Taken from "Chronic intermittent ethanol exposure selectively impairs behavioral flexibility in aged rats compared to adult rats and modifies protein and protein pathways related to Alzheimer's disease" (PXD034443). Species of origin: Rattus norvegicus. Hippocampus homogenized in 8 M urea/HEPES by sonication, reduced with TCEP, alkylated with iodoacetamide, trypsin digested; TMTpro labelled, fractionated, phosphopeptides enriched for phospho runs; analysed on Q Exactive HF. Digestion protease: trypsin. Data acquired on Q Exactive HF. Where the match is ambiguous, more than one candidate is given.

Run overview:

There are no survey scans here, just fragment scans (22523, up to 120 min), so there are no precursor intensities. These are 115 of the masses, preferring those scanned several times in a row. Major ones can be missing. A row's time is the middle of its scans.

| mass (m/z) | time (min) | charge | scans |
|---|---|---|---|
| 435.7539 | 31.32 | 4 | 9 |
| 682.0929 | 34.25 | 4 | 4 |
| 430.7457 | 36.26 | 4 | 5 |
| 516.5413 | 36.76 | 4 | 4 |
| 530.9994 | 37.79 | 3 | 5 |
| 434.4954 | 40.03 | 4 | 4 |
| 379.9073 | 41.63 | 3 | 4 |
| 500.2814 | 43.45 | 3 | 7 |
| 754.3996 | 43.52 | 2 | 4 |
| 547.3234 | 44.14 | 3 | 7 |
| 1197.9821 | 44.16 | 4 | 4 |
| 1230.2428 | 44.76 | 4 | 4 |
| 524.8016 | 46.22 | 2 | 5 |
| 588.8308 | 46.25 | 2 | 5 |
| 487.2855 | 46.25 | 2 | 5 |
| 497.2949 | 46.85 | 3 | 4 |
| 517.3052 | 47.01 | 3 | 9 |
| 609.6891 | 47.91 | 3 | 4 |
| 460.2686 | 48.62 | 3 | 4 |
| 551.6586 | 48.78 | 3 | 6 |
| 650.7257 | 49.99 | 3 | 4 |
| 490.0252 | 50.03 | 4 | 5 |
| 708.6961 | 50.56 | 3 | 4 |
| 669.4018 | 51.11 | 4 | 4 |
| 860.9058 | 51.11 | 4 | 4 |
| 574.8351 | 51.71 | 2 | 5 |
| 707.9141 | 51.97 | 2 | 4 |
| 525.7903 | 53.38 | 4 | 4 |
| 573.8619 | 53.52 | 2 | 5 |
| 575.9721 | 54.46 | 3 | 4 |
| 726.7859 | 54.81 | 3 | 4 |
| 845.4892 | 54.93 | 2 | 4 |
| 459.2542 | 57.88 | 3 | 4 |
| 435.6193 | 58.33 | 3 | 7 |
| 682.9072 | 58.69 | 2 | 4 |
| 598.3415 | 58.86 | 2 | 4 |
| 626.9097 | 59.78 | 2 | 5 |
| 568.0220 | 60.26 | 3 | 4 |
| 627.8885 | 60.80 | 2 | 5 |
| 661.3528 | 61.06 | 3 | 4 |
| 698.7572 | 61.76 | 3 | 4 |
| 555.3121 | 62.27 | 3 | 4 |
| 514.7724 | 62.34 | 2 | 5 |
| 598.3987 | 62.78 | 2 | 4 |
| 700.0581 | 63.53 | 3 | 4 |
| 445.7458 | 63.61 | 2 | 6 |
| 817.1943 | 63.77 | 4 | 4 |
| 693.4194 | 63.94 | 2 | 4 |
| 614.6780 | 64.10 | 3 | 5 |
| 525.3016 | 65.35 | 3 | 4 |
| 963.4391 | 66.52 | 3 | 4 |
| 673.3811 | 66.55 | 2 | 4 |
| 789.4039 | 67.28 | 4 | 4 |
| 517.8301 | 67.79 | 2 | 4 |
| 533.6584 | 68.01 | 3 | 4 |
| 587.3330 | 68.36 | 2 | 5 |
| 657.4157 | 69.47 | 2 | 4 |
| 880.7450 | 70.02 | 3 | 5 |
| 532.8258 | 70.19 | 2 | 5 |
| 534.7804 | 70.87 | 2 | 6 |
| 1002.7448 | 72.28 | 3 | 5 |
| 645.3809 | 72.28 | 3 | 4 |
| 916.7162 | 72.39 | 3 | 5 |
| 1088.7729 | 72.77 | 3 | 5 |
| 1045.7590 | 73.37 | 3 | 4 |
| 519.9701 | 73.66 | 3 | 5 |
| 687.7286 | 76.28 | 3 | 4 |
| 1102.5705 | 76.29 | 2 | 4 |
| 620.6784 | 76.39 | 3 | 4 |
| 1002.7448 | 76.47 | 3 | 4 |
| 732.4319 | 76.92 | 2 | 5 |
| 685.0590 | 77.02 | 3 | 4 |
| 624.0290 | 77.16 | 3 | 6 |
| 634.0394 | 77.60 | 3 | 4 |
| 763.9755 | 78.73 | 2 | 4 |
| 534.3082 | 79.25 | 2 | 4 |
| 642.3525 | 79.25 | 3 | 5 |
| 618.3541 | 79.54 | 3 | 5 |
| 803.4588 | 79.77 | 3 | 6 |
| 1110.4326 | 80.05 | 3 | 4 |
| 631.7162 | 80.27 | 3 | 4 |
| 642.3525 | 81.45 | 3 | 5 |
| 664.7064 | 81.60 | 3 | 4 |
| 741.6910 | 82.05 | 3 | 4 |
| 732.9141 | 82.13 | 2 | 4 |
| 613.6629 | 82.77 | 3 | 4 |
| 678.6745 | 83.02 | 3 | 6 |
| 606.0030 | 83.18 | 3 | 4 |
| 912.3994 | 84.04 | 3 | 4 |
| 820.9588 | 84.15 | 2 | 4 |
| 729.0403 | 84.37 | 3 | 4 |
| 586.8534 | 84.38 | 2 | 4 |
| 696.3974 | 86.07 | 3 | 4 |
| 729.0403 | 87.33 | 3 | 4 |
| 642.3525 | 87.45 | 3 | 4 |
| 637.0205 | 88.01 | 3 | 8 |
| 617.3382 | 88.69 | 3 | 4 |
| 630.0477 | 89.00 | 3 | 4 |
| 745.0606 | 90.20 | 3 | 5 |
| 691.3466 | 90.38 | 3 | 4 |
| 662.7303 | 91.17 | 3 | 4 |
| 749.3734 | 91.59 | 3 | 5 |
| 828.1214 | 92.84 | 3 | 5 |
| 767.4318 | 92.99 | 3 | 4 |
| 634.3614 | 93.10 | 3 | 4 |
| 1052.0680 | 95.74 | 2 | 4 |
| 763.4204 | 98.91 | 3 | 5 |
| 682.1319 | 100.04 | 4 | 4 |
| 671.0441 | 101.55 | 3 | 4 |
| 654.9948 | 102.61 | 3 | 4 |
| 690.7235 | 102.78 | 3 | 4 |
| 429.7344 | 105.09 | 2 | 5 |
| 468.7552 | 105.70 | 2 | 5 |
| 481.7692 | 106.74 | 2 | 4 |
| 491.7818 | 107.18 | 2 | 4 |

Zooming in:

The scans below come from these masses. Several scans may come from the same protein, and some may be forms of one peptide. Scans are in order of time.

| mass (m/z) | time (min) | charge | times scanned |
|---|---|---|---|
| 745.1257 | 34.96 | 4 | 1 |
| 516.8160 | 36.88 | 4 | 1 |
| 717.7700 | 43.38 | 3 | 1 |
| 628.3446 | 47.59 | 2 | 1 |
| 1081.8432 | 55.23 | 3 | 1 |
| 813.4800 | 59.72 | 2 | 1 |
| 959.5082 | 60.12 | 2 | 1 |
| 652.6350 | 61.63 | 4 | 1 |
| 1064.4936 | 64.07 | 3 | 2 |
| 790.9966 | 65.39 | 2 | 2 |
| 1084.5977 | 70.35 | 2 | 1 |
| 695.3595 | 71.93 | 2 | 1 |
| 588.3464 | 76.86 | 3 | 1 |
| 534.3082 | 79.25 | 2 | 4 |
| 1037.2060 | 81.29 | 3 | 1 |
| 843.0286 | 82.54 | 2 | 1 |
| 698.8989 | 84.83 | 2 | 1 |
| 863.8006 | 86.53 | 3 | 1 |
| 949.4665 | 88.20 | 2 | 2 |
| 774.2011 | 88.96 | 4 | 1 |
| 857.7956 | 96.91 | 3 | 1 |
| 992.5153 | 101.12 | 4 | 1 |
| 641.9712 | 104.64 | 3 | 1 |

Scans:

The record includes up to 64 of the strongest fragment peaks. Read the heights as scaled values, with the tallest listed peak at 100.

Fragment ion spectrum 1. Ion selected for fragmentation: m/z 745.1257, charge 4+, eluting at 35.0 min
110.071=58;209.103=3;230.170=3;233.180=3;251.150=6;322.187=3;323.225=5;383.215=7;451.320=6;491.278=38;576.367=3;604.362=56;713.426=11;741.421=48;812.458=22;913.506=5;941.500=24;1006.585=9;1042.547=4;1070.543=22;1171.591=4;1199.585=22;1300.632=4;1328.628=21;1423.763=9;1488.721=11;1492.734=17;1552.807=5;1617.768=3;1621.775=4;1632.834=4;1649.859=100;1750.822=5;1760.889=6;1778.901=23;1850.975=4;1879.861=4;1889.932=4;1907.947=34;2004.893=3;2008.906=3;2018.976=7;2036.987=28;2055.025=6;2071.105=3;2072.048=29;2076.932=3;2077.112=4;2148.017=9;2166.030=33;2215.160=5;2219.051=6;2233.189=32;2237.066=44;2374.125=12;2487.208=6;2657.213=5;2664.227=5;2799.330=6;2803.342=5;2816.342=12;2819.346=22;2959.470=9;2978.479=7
Hits:
1) [TMTpro]-ADLHAEEEEPEC[Carbamidomethyl]TRPQSSGVK[TMTpro] - confident, 99%
From: Rab effector MyRIP (Myrip, Q7TNY7)
Peak annotations: {"y1": 451.32, "y7": 1006.59, "y10": 1423.76, "y11": 1552.81, "y12": 1649.86, "y13": 1778.90, "y14": 1907.95, "y15": 2036.99, "y16": 2166.03, "y17": 2237.07, "y18": 2374.13, "y19": 2487.21, "b2": 491.28, "b3": 604.36, "b4": 741.42, "b5": 812.46, "b6": 941.50, "b7": 1070.54, "b8": 1199.59, "b9": 1328.63, "y12-17": 1632.83, "y13-18": 1760.89, "y14-18": 1889.93, "y15-18": 2018.98, "y16-18": 2148.02, "y17-18": 2219.05, "a3": 576.37, "a4": 713.43, "a6": 913.51, "a7": 1042.55, "a8": 1171.59, "a9": 1300.63, "int. HA": 209.10, "int. LH": 251.15, "int. LHA": 322.19, "imm(H)": 110.07}

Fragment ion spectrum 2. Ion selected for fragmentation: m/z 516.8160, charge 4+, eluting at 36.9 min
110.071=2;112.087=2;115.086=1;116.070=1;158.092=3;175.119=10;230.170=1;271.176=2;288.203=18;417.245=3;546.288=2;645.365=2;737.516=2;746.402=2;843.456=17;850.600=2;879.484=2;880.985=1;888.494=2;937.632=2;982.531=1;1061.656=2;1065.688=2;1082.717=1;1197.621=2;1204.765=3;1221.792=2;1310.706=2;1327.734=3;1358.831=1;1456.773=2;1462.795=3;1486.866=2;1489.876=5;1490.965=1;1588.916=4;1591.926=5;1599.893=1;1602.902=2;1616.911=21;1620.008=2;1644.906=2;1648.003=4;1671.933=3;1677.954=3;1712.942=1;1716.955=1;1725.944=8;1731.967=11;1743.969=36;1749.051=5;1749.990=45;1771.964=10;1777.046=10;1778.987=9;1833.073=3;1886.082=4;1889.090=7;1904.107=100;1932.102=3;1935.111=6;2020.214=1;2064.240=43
Hits:
1) [TMTpro]-K[TMTpro]LSQRPTVEELR - confident, 99%
From: Phosphatase and actin regulator 1 (Phactr1, P62024)
Peak annotations: {"y1": 175.12, "y2": 288.20, "y3": 417.25, "y4": 546.29, "y6": 746.40, "y7": 843.46, "y11": 1327.73, "b1": 737.52, "b2": 850.60, "b3": 937.63, "b4": 1065.69, "b5": 1221.79, "b9": 1648.00, "b10": 1777.05, "y1-17": 158.09, "y2-17": 271.18, "y8-17": 982.53, "y10-17": 1197.62, "y11-17": 1310.71, "b5-17": 1204.77, "a9": 1620.01, "a10": 1749.05, "prec": 2064.24, "imm(R-17)": 112.09}

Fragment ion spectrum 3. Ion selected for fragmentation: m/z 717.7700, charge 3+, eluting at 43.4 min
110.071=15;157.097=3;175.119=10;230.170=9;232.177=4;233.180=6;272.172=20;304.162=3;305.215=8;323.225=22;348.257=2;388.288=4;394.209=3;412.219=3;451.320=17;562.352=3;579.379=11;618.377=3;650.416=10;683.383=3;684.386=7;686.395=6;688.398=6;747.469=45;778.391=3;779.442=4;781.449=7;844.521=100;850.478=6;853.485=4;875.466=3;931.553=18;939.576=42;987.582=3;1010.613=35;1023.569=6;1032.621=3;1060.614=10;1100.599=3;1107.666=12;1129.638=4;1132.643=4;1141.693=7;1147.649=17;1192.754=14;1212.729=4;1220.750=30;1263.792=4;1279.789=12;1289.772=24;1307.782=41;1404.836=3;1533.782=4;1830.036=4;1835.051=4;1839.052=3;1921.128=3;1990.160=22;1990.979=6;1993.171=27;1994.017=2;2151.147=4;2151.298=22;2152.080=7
Hits:
1) [TMTpro]-SK[TMTpro]DAPLSPPAQK[TMTpro] - confident, 99%
From: Rho GTPase activating protein 25 (Arhgap25, A0A8I6A5M6)
Peak annotations: {"y1": 451.32, "y2": 579.38, "y3": 650.42, "y4": 747.47, "y5": 844.52, "y6": 931.55, "y8": 1141.69, "y9": 1212.73, "b3": 939.58, "b4": 1010.61, "b5": 1107.67, "b6": 1220.75, "b7": 1307.78, "b8": 1404.84, "y2-17": 562.35, "b7-18": 1289.77, "a6": 1192.75, "a7": 1279.79, "prec": 2151.30, "int. PPAQ": 394.21, "intact tag": 305.22}

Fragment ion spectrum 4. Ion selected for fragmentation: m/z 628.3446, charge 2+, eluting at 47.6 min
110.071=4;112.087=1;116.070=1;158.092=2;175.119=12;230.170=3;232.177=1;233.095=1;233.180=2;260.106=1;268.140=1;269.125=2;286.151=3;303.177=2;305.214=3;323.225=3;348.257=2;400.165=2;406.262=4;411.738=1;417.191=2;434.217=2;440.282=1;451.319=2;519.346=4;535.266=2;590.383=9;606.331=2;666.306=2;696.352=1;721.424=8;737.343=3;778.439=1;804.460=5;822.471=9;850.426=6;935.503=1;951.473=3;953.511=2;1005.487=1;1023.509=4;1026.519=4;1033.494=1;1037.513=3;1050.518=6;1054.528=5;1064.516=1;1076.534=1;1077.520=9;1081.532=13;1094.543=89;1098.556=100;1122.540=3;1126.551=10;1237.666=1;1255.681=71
Hits:
1) [TMTpro]-TLAMTMQR - confident, 99%
From: Phosphatase and actin regulator 1 (Phactr1, P62024)
Peak annotations: {"y1": 175.12, "y2": 303.18, "y3": 434.22, "y4": 535.27, "y5": 666.31, "y6": 737.34, "y7": 850.43, "b1": 406.26, "b2": 519.35, "b3": 590.38, "b4": 721.42, "b5": 822.47, "b6": 953.51, "y1-17": 158.09, "y2-17": 286.15, "y3-17": 417.19, "b5-18": 804.46, "b6-18": 935.50, "prec": 1255.68, "imm(R-17)": 112.09, "intact tag": 305.21}

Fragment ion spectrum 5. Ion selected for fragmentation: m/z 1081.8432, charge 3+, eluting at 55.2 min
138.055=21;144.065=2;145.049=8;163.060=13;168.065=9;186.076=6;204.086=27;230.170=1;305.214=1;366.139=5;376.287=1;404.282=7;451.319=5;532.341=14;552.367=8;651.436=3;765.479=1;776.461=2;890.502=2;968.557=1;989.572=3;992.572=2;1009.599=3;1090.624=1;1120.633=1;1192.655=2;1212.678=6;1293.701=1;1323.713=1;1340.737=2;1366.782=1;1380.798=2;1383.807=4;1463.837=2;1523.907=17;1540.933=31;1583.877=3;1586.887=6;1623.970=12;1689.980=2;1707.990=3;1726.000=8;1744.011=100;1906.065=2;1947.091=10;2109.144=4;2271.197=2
Hits:
1) [TMTpro]-VQPFN[Glycan:HexNAc2Hex8]VTK[TMTpro] - probable, 90%
From: Lysosome-associated membrane glycoprotein 2 (Lamp2, P17046)
Peak annotations: {"y1": 451.32, "y2": 552.37, "y3": 651.44, "y4": 765.48, "y6": 1009.60, "b1": 404.28, "b2": 532.34, "b4": 776.46, "b5": 890.50, "b6": 989.57, "b7": 1090.62, "y6-17": 992.57, "y7-17": 1120.63, "a1": 376.29, "HexNAc fragment": 138.06, "HexNAc fragment": 144.07, "HexNAc-2H2O": 168.07, "HexNAc-H2O": 186.08, "HexNAc": 204.09, "HexHexNAc": 366.14, "Y0": 1540.93, "Y1": 1744.01, "Y2": 1947.09, "Y3": 2109.14, "Y4": 2271.20, "intact tag": 305.21}

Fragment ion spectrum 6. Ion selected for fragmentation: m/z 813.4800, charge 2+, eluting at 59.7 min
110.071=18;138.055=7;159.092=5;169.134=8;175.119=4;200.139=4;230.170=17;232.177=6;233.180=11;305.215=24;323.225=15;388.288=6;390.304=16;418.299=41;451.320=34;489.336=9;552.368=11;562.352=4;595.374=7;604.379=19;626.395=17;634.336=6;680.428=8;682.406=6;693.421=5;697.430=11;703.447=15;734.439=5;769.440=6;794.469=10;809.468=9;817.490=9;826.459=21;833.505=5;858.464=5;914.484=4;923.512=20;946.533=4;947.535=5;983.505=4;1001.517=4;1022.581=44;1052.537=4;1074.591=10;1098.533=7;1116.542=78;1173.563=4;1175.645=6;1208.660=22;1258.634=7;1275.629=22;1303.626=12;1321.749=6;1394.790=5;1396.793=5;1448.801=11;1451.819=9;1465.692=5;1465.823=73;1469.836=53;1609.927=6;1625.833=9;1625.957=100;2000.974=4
Hits:
1) [TMTpro]-IWVNEQTK[TMTpro] - confident, 99%
From: dipeptidyl-peptidase IV (Dpp9, A0A8I6GBE0)
Peak annotations: {"y1": 451.32, "y2": 552.37, "y3": 680.43, "y4": 809.47, "y5": 923.51, "y6": 1022.58, "y7": 1208.66, "b1": 418.30, "b2": 604.38, "b3": 703.45, "b4": 817.49, "b5": 946.53, "b6": 1074.59, "b7": 1175.65, "a1": 390.30, "prec": 1625.96, "imm(W)": 159.09, "intact tag": 305.22, "b5 13C": 947.54}

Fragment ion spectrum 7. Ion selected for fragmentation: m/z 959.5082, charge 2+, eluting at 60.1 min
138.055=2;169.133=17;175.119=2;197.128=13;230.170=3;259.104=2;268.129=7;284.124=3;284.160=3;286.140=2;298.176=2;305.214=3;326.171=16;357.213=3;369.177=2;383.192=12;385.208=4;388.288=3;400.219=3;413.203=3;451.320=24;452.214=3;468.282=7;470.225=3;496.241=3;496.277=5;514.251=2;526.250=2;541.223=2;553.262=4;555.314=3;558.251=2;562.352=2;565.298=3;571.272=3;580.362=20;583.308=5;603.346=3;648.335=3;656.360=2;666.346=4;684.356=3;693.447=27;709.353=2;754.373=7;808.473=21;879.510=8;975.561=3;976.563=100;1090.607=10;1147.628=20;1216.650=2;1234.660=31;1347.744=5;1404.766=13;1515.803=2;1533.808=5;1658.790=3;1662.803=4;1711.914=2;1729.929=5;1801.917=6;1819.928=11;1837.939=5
Hits:
1) TSPVEGLSGNPADLEK[TMTpro] - confident, 99%
From: Plasma membrane calcium-transporting ATPase 4 (Atp2b4, Q64542)
Peak annotations: {"y1": 451.32, "y2": 580.36, "y3": 693.45, "y4": 808.47, "y5": 879.51, "y6": 976.56, "y7": 1090.61, "y8": 1147.63, "y9": 1234.66, "y10": 1347.74, "y11": 1404.77, "y12": 1533.81, "y14": 1729.93, "b3": 286.14, "b4": 385.21, "b5": 514.25, "b6": 571.27, "b7": 684.36, "y2-18": 562.35, "y9-18": 1216.65, "y12-18": 1515.80, "y14-18": 1711.91, "b3-18": 268.13, "b5-18": 496.24, "b6-18": 553.26, "b7-18": 666.35, "a4": 357.21, "a7": 656.36, "int. PV-28": 169.13, "int. PV": 197.13, "int. SGN": 259.10, "int. PAD": 284.12, "int. SPV": 284.16, "int. PVE": 326.17, "int. PVEG": 383.19, "int. SPVE": 413.20, "int. PVEGL": 496.28, "int. PADLE": 526.25, "int. PVEGLS": 583.31, "intact tag": 305.21}

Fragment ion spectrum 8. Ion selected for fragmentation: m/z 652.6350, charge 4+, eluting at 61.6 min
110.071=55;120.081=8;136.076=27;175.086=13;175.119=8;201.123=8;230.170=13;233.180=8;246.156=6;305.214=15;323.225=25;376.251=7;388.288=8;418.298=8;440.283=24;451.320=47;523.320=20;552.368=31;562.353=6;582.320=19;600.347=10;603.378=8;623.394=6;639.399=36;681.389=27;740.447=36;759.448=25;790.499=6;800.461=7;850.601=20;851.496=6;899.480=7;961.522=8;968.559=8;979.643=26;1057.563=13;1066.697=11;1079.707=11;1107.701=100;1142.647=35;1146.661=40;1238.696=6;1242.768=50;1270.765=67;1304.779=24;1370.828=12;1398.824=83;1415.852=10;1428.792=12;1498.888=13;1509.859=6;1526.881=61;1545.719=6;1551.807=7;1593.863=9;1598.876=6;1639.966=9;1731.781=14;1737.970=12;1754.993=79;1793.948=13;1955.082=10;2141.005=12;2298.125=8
Hits:
1) [TMTpro]-LK[TMTpro]EQYQQLDITSTK[TMTpro] - confident, 99%
From: Coiled coil domain containing 88A (Ccdc88a, A0ABK0LW68)
Peak annotations: {"y1": 451.32, "y2": 552.37, "y3": 639.40, "y4": 740.45, "y6": 968.56, "b1": 418.30, "b2": 850.60, "b3": 979.64, "b4": 1107.70, "b5": 1270.77, "b6": 1398.82, "b7": 1526.88, "b8": 1639.97, "b9": 1754.99, "b7-17": 1509.86, "b9-17": 1737.97, "a4": 1079.71, "a5": 1242.77, "a6": 1370.83, "a7": 1498.89, "int. K[TMTpro]E": 562.35, "imm(Y)": 136.08, "intact tag": 305.21}

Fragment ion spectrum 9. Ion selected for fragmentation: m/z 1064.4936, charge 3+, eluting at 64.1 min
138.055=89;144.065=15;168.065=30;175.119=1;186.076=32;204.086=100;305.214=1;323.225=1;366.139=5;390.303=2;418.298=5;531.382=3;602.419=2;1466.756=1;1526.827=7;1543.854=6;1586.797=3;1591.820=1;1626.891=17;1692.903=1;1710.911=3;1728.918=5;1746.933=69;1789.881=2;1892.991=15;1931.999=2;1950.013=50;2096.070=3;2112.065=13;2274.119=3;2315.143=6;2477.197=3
Hits:
1) [TMTpro]-IIAFN[Glycan:HexNAc5Hex3Fuc1]NSGTFR - probable, 90%
From: Neural cell adhesion molecule L1-like protein (Chl1, M0RC17)
Peak annotations: {"y1": 175.12, "b1": 418.30, "b2": 531.38, "b3": 602.42, "a1": 390.30, "HexNAc fragment": 138.06, "HexNAc fragment": 144.07, "HexNAc-2H2O": 168.07, "HexNAc-H2O": 186.08, "HexNAc": 204.09, "HexHexNAc": 366.14, "Y0": 1543.85, "Y1": 1746.93, "Y1+Fuc": 1892.99, "Y2": 1950.01, "Y2+Fuc": 2096.07, "Y3": 2112.07, "Y4": 2274.12, "intact tag": 305.21}

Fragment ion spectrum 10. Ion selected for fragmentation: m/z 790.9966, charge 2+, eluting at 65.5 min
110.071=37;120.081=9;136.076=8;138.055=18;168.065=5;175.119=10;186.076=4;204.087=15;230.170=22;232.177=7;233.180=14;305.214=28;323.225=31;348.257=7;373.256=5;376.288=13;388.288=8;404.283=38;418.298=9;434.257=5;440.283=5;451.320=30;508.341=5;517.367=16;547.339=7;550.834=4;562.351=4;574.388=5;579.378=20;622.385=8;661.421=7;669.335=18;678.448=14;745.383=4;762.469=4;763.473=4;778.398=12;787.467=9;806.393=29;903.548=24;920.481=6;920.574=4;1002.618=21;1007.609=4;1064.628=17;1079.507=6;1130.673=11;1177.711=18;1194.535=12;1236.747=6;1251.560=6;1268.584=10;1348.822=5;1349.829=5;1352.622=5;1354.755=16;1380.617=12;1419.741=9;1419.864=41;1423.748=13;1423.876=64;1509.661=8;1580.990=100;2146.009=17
Hits:
1) [TMTpro]-VIGSELVQK[TMTpro] - confident, 99%
From: 26S proteasome regulatory subunit 7 (Psmc2, Q63347)
Peak annotations: {"y1": 451.32, "y2": 579.38, "y3": 678.45, "y5": 920.57, "y6": 1007.61, "y7": 1064.63, "y8": 1177.71, "b1": 404.28, "b2": 517.37, "b3": 574.39, "b4": 661.42, "b6": 903.55, "b7": 1002.62, "b8": 1130.67, "y2-17": 562.35, "a1": 376.29, "prec": 1580.99, "intact tag": 305.21}

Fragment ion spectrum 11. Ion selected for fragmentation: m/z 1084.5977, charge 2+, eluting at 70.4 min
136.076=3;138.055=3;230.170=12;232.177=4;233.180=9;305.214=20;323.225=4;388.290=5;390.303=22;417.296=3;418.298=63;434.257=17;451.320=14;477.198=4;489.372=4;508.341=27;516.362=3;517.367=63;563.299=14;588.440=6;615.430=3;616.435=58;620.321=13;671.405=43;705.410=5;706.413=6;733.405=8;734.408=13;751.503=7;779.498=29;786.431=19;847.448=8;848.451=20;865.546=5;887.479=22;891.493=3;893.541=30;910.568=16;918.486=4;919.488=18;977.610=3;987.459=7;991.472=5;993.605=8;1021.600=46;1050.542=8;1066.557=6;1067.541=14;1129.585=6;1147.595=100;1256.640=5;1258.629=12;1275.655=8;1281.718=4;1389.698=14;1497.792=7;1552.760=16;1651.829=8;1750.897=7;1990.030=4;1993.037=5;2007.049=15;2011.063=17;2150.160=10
Hits:
1) [TMTpro]-IVVYNQPYTDYGK[TMTpro] - confident, 99%
From: Carboxypeptidase Q (Cpq, Q6IRK9)
Peak annotations: {"y1": 451.32, "y2": 508.34, "y3": 671.41, "y4": 786.43, "y5": 887.48, "y6": 1050.54, "y7": 1147.60, "y8": 1275.66, "y9": 1389.70, "y10": 1552.76, "y11": 1651.83, "y12": 1750.90, "b1": 418.30, "b2": 517.37, "b3": 616.44, "b4": 779.50, "b5": 893.54, "b6": 1021.60, "b8": 1281.72, "b10": 1497.79, "y7-18": 1129.59, "y8-17": 1258.63, "a1": 390.30, "a2": 489.37, "a3": 588.44, "a4": 751.50, "a5": 865.55, "a6": 993.61, "int. PYTD": 477.20, "imm(Y)": 136.08, "intact tag": 305.21}

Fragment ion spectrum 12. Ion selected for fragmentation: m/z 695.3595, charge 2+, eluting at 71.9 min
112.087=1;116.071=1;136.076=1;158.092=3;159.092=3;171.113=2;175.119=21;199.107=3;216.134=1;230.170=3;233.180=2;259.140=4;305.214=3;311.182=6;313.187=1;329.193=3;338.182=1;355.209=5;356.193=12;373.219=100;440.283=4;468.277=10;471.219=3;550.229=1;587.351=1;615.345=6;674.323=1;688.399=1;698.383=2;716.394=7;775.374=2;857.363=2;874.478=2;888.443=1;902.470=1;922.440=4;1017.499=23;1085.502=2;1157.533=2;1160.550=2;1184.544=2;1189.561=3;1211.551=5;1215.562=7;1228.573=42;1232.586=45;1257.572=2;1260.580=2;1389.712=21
Hits:
1) [TMTpro]-YFTWDPTR - confident, 99%
From: Glucosidase II alpha subunit (Ganab, D3ZAN3)
Peak annotations: {"y1": 175.12, "y3": 373.22, "y5": 674.32, "y6": 775.37, "y7": 922.44, "b1": 468.28, "b2": 615.35, "b3": 716.39, "b4": 902.47, "b5": 1017.50, "y1-17": 158.09, "y2-17": 259.14, "y3-18": 355.21, "y3-17": 356.19, "y4-17": 471.22, "b3-18": 698.38, "a1": 440.28, "a2": 587.35, "a3": 688.40, "a4": 874.48, "prec": 1389.71, "int. PT-28": 171.11, "int. PT": 199.11, "int. FTWD": 550.23, "imm(R-17)": 112.09, "imm(Y)": 136.08, "imm(W)": 159.09, "intact tag": 305.21}

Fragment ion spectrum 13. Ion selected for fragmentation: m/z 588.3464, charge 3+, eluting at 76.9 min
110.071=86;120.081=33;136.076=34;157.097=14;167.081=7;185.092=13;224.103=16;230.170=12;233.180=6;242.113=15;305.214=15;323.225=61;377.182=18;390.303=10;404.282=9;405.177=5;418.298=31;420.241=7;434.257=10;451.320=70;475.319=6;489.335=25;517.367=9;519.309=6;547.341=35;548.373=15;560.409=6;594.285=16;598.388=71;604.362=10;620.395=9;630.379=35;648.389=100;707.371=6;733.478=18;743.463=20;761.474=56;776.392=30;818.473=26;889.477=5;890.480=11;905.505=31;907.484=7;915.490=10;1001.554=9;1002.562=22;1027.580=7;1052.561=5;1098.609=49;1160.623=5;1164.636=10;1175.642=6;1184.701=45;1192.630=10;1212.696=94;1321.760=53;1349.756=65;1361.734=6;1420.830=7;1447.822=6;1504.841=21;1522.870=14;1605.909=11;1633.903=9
Hits:
1) [TMTpro]-IETIPSGYFK[TMTpro] - confident, 99%
From: Prolargin (Prelp, Q9EQP5)
Peak annotations: {"y1": 451.32, "y2": 598.39, "y4": 818.47, "y5": 905.51, "b1": 418.30, "b2": 547.34, "b3": 648.39, "b4": 761.47, "y7-17": 1098.61, "b3-18": 630.38, "b4-18": 743.46, "a1": 390.30, "a3": 620.40, "a4": 733.48, "int. PS-28": 157.10, "int. PS-18": 167.08, "int. PS": 185.09, "int. PSG-18": 224.10, "int. PSG": 242.11, "int. PSGY": 405.18, "imm(F)": 120.08, "imm(Y)": 136.08, "intact tag": 305.21}

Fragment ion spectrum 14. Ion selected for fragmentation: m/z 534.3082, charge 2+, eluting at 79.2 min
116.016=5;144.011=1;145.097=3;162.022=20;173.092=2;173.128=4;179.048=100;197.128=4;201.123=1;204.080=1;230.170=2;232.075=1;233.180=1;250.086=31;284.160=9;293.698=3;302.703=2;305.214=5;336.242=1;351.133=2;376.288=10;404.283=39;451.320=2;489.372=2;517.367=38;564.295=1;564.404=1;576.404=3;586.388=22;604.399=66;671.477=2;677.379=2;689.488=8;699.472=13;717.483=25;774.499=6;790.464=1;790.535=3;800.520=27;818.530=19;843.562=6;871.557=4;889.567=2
Hits:
1) [TMTpro]-VISLTAC[Carbamidomethyl] - confident, 99%
From: Thy-1 membrane glycoprotein (Thy1, P01830)
Peak annotations: {"y1": 179.05, "y2": 250.09, "y3": 351.13, "b1": 404.28, "b2": 517.37, "b3": 604.40, "b4": 717.48, "b5": 818.53, "b6": 889.57, "y2-18": 232.08, "b3-18": 586.39, "b4-18": 699.47, "b5-18": 800.52, "b6-18": 871.56, "a1": 376.29, "a2": 489.37, "a3": 576.40, "a4": 689.49, "a5": 790.54, "int. TA-28": 145.10, "int. TA": 173.09, "int. IS-28": 173.13, "int. IS": 201.12, "intact tag": 305.21}

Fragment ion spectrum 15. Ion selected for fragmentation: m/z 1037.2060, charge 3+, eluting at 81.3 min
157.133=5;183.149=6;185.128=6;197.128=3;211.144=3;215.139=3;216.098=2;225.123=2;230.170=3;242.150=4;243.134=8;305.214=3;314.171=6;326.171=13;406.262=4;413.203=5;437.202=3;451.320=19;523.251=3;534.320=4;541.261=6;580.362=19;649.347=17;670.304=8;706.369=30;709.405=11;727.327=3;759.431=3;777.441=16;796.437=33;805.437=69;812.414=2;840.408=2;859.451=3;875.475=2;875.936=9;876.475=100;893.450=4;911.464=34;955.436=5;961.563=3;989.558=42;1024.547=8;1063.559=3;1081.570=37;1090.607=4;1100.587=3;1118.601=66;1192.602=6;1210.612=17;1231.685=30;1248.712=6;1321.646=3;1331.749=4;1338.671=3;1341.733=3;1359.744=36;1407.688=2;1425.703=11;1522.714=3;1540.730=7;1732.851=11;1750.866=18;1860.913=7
Hits:
1) [TMTpro]-TQDGVALEIQPLN[Deamidated]SQEGLDSEEK[TMTpro] - confident, 99%
From: Plasma membrane calcium-transporting ATPase 4 (Atp2b4, Q64542)
Peak annotations: {"y1": 451.32, "y2": 580.36, "y3": 709.41, "y4": 796.44, "y5": 911.46, "y6": 1024.55, "y7": 1081.57, "y8": 1210.61, "y9": 1338.67, "y10": 1425.70, "y11": 1540.73, "y13": 1750.87, "y13(2+)": 875.94, "b1": 406.26, "b2": 534.32, "b3": 649.35, "b4": 706.37, "b5": 805.44, "b6": 876.48, "b7": 989.56, "b8": 1118.60, "b9": 1231.69, "b10": 1359.74, "y5-18": 893.45, "y7-18": 1063.56, "y8-18": 1192.60, "y9-17": 1321.65, "y10-18": 1407.69, "y11-18": 1522.71, "y13-18": 1732.85, "y14-18": 1860.91, "b6-17": 859.45, "b8-18": 1100.59, "b10-18": 1341.73, "a5": 777.44, "a7": 961.56, "a8": 1090.61, "a10": 1331.75, "int. AL-28": 157.13, "int. PL-28": 183.15, "int. AL": 185.13, "int. PL": 211.14, "int. LE-28": 215.14, "int. SQ": 216.10, "int. LE-18": 225.12, "int. IQ": 242.15, "int. LE": 243.13, "int. ALE": 314.17, "int. PLN[Deamidated]": 326.17, "int. PLN[Deamidated]S": 413.20, "int. PLN[Deamidated]SQ": 541.26, "int. PLN[Deamidated]SQE": 670.30, "intact tag": 305.21}

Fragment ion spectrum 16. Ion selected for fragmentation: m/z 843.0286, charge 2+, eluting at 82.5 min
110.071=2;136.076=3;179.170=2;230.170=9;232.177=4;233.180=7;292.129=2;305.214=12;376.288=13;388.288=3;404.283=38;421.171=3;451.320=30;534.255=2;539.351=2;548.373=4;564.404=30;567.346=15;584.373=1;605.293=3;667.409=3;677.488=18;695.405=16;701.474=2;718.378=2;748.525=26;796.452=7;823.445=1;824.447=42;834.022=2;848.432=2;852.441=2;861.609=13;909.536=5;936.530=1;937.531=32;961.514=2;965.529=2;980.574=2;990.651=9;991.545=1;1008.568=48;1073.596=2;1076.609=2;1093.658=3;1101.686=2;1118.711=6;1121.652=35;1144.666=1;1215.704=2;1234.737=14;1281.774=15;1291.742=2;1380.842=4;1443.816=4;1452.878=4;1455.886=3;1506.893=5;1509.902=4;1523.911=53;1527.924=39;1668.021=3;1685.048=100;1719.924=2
Hits:
1) [TMTpro]-VYQEIAILK[TMTpro] - confident, 99%
From: Calcium/calmodulin-dependent protein kinase kinase 1 (Camkk1, P97756) (or a close relative)
Peak annotations: {"y1": 451.32, "y2": 564.40, "y3": 677.49, "y4": 748.53, "y5": 861.61, "y6": 990.65, "y7": 1118.71, "y8": 1281.77, "b1": 404.28, "b2": 567.35, "b3": 695.41, "b4": 824.45, "b5": 937.53, "b6": 1008.57, "b7": 1121.65, "b8": 1234.74, "y7-17": 1101.69, "b6-17": 991.55, "a1": 376.29, "a2": 539.35, "a3": 667.41, "a4": 796.45, "a5": 909.54, "a6": 980.57, "a7": 1093.66, "prec-18(2+)": 834.02, "prec": 1685.05, "int. YQ": 292.13, "int. YQE": 421.17, "int. YQEI": 534.26, "imm(Y)": 136.08, "intact tag": 305.21}

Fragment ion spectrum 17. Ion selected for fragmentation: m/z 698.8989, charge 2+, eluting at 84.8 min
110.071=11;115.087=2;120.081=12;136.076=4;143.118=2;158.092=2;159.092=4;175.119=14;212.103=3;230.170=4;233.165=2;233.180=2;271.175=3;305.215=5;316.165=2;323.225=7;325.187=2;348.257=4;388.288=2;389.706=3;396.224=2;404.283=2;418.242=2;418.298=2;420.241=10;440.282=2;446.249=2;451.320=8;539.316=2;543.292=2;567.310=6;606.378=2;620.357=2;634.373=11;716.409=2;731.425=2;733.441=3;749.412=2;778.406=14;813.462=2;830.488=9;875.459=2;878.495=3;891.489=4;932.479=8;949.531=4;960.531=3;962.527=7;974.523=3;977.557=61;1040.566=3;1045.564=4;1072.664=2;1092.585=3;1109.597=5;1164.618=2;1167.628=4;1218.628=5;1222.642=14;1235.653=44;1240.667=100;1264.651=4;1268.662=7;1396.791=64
Hits:
1) [TMTpro]-DFPNLAFIR - confident, 99%
From: Prolargin (Prelp, Q9EQP5)
Peak annotations: {"y1": 175.12, "y6": 733.44, "y7": 830.49, "y8": 977.56, "b1": 420.24, "b2": 567.31, "b4": 778.41, "b5": 891.49, "b6": 962.53, "b7": 1109.60, "y1-17": 158.09, "y2-17": 271.18, "y3-17": 418.24, "y6-17": 716.41, "y7-17": 813.46, "y8-17": 960.53, "a2": 539.32, "prec": 1396.79, "int. PNL": 325.19, "int. PNLA": 396.22, "int. PNLAF": 543.29, "imm(F)": 120.08, "intact tag": 305.22}

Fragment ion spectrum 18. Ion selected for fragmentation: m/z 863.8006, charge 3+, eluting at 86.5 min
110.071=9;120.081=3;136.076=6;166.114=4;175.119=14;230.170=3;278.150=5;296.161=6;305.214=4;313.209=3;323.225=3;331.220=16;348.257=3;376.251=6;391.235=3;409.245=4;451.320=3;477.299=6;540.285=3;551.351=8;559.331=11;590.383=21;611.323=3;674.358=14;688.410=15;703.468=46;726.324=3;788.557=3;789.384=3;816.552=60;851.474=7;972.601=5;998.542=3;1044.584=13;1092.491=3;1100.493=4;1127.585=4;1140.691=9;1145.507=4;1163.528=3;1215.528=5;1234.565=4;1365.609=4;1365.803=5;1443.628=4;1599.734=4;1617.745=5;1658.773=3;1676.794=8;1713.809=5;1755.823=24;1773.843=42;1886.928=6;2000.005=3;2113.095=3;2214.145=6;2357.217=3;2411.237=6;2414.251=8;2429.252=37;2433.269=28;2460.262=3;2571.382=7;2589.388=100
Hits:
1) [TMTpro]-ATLLLPPTLMAASSEDDIDRR - confident, 99%
From: Phosphatase and actin regulator 1 (Phactr1, P62024)
Peak annotations: {"y1": 175.12, "y2": 331.22, "y2(2+)": 166.11, "y4": 559.33, "y5": 674.36, "y6": 789.38, "y9": 1092.49, "y10": 1163.53, "y11": 1234.57, "y12": 1365.61, "y15": 1676.79, "y16": 1773.84, "y17": 1886.93, "y18": 2000.01, "y19": 2113.10, "y20": 2214.15, "b1": 376.25, "b2": 477.30, "b3": 590.38, "b4": 703.47, "b5": 816.55, "y2-18": 313.21, "y15-18": 1658.77, "y16-18": 1755.82, "a1": 348.26, "a5": 788.56, "prec": 2589.39, "int. PPT-18": 278.15, "int. PPT": 296.16, "int. LPPT": 409.25, "int. PPTLM": 540.29, "int. PPTLMA": 611.32, "intact tag": 305.21}

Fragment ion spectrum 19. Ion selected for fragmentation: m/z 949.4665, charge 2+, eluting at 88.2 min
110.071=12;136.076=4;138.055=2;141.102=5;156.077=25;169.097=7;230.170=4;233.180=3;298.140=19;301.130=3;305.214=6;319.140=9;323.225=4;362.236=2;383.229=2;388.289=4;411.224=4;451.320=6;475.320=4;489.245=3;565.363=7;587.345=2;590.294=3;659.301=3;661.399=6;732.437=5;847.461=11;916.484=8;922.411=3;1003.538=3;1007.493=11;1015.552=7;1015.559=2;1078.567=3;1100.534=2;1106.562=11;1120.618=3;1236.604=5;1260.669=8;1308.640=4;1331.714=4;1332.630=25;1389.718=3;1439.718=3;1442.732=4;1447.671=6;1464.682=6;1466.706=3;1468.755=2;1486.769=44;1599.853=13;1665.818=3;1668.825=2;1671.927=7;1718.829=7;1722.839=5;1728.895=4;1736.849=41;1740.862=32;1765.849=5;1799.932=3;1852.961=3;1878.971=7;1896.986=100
Hits: unknown

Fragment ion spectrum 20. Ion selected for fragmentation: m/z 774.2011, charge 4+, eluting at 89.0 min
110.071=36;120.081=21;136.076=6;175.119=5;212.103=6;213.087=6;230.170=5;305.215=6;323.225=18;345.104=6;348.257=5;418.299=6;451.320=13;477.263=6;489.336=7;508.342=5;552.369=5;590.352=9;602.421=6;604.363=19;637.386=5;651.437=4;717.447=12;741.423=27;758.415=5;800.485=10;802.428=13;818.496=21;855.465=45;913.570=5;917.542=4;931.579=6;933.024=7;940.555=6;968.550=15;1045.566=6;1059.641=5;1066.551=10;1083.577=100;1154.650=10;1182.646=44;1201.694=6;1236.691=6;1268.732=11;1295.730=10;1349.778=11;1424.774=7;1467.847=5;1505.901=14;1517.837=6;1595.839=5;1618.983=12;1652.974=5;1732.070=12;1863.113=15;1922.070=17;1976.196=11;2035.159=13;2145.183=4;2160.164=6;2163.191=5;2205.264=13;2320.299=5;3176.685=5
Hits:
1) [TMTpro]-ALLDTLQLGPDALTVHLTHEVTK[TMTpro] - confident, 98%
From: Glucosidase II alpha subunit (Ganab, D3ZAN3)
Peak annotations: {"y1": 451.32, "y2": 552.37, "y3": 651.44, "y5": 917.54, "y8": 1268.73, "y12": 1652.97, "y14(2+)": 933.02, "y15": 1922.07, "y16": 2035.16, "b2": 489.34, "b3": 602.42, "b4": 717.45, "b5": 818.50, "b6": 931.58, "b7": 1059.64, "y9-18": 1349.78, "b5-18": 800.49, "b6-18": 913.57, "a1": 348.26, "imm(H)": 110.07, "intact tag": 305.22}

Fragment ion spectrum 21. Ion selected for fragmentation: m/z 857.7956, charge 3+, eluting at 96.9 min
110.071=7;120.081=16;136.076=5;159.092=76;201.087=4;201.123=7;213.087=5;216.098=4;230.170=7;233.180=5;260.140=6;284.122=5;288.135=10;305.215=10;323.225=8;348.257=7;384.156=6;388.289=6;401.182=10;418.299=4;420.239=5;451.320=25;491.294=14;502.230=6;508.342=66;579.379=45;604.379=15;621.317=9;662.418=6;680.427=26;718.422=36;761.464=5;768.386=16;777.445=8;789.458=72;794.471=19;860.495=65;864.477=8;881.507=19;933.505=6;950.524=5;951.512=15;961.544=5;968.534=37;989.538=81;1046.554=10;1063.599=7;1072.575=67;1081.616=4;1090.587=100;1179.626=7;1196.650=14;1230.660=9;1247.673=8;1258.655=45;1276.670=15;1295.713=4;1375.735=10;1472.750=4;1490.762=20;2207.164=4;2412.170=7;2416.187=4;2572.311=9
Hits:
1) [TMTpro]-WLNAAETWVDISSNTAGK[TMTpro] - confident, 99%
From: Glucosidase II alpha subunit (Ganab, D3ZAN3)
Peak annotations: {"y1": 451.32, "y2": 508.34, "y3": 579.38, "y4": 680.43, "y5": 794.47, "y6": 881.51, "y7": 968.53, "y8": 1081.62, "y9": 1196.65, "y10": 1295.71, "b1": 491.29, "b2": 604.38, "b3": 718.42, "b4": 789.46, "b5": 860.50, "b6": 989.54, "b7": 1090.59, "b8": 1276.67, "b9": 1375.74, "b10": 1490.76, "y4-18": 662.42, "y5-17": 777.45, "y6-17": 864.48, "y7-18": 950.52, "y7-17": 951.51, "y8-18": 1063.60, "y9-17": 1179.63, "b7-18": 1072.58, "b8-18": 1258.66, "b10-18": 1472.75, "a4": 761.46, "a6": 961.54, "int. AE": 201.09, "int. IS": 201.12, "int. NT": 216.10, "int. TW-28": 260.14, "int. TW": 288.14, "int. WVD": 401.18, "int. TWVD": 502.23, "imm(W)": 159.09, "intact tag": 305.22}

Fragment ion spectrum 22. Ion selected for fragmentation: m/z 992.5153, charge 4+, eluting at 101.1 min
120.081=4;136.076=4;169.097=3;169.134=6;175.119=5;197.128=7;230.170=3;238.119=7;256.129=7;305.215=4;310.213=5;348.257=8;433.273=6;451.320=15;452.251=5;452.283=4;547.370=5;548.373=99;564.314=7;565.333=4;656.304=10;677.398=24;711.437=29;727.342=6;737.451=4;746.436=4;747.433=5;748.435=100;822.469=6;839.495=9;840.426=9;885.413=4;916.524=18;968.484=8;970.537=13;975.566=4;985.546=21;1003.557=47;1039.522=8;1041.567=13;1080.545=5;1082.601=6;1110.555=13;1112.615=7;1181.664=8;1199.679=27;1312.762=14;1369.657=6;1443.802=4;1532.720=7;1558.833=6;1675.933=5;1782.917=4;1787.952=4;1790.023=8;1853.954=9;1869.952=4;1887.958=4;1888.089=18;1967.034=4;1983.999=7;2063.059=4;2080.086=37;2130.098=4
Hits:
1) [TMTpro]-QMLAPASPVLMN[Deamidated]GGQSPPAFQDALQAAMQYPK[TMTpro] - confident, 98%
From: Dedicator of cytokinesis 9 (Dock9, F1LSM8)
Peak annotations: {"y1": 451.32, "y2": 548.37, "y3": 711.44, "y4": 839.50, "y5": 970.54, "y6": 1041.57, "y7": 1112.62, "y16": 2080.09, "b1": 433.27, "b2": 564.31, "b3": 677.40, "b4": 748.44, "b6": 916.52, "b7": 1003.56, "b9": 1199.68, "b10": 1312.76, "b11": 1443.80, "b12": 1558.83, "b16": 1887.96, "y4-17": 822.47, "y16-17": 2063.06, "b7-18": 985.55, "b8-18": 1082.60, "b9-18": 1181.66, "b15-18": 1782.92, "b16-18": 1869.95, "a7": 975.57, "int. AP": 169.10, "int. PV-28": 169.13, "int. PV": 197.13, "int. PAS-18": 238.12, "int. PAS": 256.13, "int. PVL": 310.21, "int. PASPV": 452.25, "int. PASPVL": 565.33, "int. PPAFQD": 656.30, "imm(F)": 120.08, "imm(Y)": 136.08, "intact tag": 305.22}

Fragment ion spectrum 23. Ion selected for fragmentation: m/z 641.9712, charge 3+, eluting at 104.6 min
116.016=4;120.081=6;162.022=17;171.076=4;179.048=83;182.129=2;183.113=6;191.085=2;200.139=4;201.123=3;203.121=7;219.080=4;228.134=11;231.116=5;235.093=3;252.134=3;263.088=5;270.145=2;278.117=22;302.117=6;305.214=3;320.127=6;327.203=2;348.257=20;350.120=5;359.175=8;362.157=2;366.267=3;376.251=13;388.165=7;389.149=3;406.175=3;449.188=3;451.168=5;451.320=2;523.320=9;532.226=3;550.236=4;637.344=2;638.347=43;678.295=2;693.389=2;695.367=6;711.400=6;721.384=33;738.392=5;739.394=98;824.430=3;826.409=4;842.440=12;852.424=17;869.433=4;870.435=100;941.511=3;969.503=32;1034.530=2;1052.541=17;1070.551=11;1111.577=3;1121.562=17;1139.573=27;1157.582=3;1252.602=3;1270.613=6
Hits:
1) [TMTpro]-AFDTMVTSMMVQVC[Carbamidomethyl] - confident, 99%
From: Trafficking protein particle complex subunit 2-like protein (Trappc2l, B2RYU6)
Peak annotations: {"y1": 179.05, "y2": 278.12, "y3": 406.18, "b1": 376.25, "b2": 523.32, "b3": 638.35, "b4": 739.39, "b5": 870.44, "b6": 969.50, "b7": 1070.55, "b8": 1157.58, "y3-18": 388.17, "y3-17": 389.15, "b4-18": 721.38, "b5-18": 852.42, "b7-18": 1052.54, "b8-18": 1139.57, "b9-18": 1270.61, "a1": 348.26, "a4": 711.40, "a5": 842.44, "a6": 941.51, "int. VT-18": 183.11, "int. SM-28": 191.09, "int. VQ-28": 200.14, "int. VT": 201.12, "int. MV-28": 203.12, "int. SM": 219.08, "int. VQ": 228.13, "int. MV": 231.12, "int. MM-28": 235.09, "int. MM": 263.09, "int. TSM-18": 302.12, "int. TSM": 320.13, "int. VQV": 327.20, "int. SMM": 350.12, "int. MVQ": 359.18, "int. MMV": 362.16, "int. SMMV": 449.19, "int. TSMM": 451.17, "imm(F)": 120.08, "intact tag": 305.21}

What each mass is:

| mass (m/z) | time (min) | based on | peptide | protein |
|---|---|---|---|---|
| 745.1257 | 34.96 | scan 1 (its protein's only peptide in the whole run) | [TMTpro]-ADLHAEEEEPEC[Carbamidomethyl]TRPQSSGVK[TMTpro] | Myrip (rests on one peptide) |
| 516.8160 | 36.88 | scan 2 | [TMTpro]-K[TMTpro]LSQRPTVEELR | Phactr1 |
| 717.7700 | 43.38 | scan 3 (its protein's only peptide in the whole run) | [TMTpro]-SK[TMTpro]DAPLSPPAQK[TMTpro] | Arhgap25 (rests on one peptide) |
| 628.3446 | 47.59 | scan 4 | [TMTpro]-TLAMTMQR | Phactr1 |
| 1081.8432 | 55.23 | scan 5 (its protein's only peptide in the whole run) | [TMTpro]-VQPFN[Glycan:HexNAc2Hex8]VTK[TMTpro] | Lamp2 (rests on one peptide) |
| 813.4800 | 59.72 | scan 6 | [TMTpro]-IWVNEQTK[TMTpro] | Dpp9 |
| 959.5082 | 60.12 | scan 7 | TSPVEGLSGNPADLEK[TMTpro] | Atp2b4 |
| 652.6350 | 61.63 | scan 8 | [TMTpro]-LK[TMTpro]EQYQQLDITSTK[TMTpro] | Ccdc88a |
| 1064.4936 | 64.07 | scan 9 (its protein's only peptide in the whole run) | [TMTpro]-IIAFN[Glycan:HexNAc5Hex3Fuc1]NSGTFR | Chl1 (rests on one peptide) |
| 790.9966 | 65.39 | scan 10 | [TMTpro]-VIGSELVQK[TMTpro] | Psmc2 |
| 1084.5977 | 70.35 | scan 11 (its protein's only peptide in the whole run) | [TMTpro]-IVVYNQPYTDYGK[TMTpro] | Cpq (rests on one peptide) |
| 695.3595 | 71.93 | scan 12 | [TMTpro]-YFTWDPTR | Ganab |
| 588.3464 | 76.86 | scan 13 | [TMTpro]-IETIPSGYFK[TMTpro] | Prelp |
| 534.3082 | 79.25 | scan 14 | [TMTpro]-VISLTAC[Carbamidomethyl] | Thy1 |
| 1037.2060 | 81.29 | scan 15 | [TMTpro]-TQDGVALEIQPLN[Deamidated]SQEGLDSEEK[TMTpro] | Atp2b4 |
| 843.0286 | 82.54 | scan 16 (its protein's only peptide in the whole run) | [TMTpro]-VYQEIAILK[TMTpro] | Camkk1 (or a close relative) (rests on one peptide) |
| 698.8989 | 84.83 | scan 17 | [TMTpro]-DFPNLAFIR | Prelp |
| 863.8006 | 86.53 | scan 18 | [TMTpro]-ATLLLPPTLMAASSEDDIDRR | Phactr1 |
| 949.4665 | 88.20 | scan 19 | unassigned | - |
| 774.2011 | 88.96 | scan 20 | [TMTpro]-ALLDTLQLGPDALTVHLTHEVTK[TMTpro] | Ganab |
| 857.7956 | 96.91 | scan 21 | [TMTpro]-WLNAAETWVDISSNTAGK[TMTpro] | Ganab |
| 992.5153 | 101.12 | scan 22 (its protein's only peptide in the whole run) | [TMTpro]-QMLAPASPVLMN[Deamidated]GGQSPPAFQDALQAAMQYPK[TMTpro] | Dock9 (rests on one peptide) |
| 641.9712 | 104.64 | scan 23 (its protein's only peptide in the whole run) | [TMTpro]-AFDTMVTSMMVQVC[Carbamidomethyl] | Trappc2l (rests on one peptide) |

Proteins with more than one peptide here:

- Scans 2, 4 and 18: 3 peptides of Phosphatase and actin regulator 1 (Phactr1, P62024). These scans cover residues 38-58, 319-326 and 503-514 of its 580 residues.
- Scans 7 and 15: 2 peptides of Plasma membrane calcium-transporting ATPase 4 (Atp2b4, Q64542). These scans cover residues 60-75 and 315-337 of its 1203 residues.
- Scans 12, 20 and 21: 3 peptides of Glucosidase II alpha subunit (Ganab, D3ZAN3). These scans cover residues 62-84, 337-354 and 460-467 of its 966 residues.
- Scans 13 and 17: 2 peptides of Prolargin (Prelp, Q9EQP5). These scans cover residues 249-267 of its 377 residues.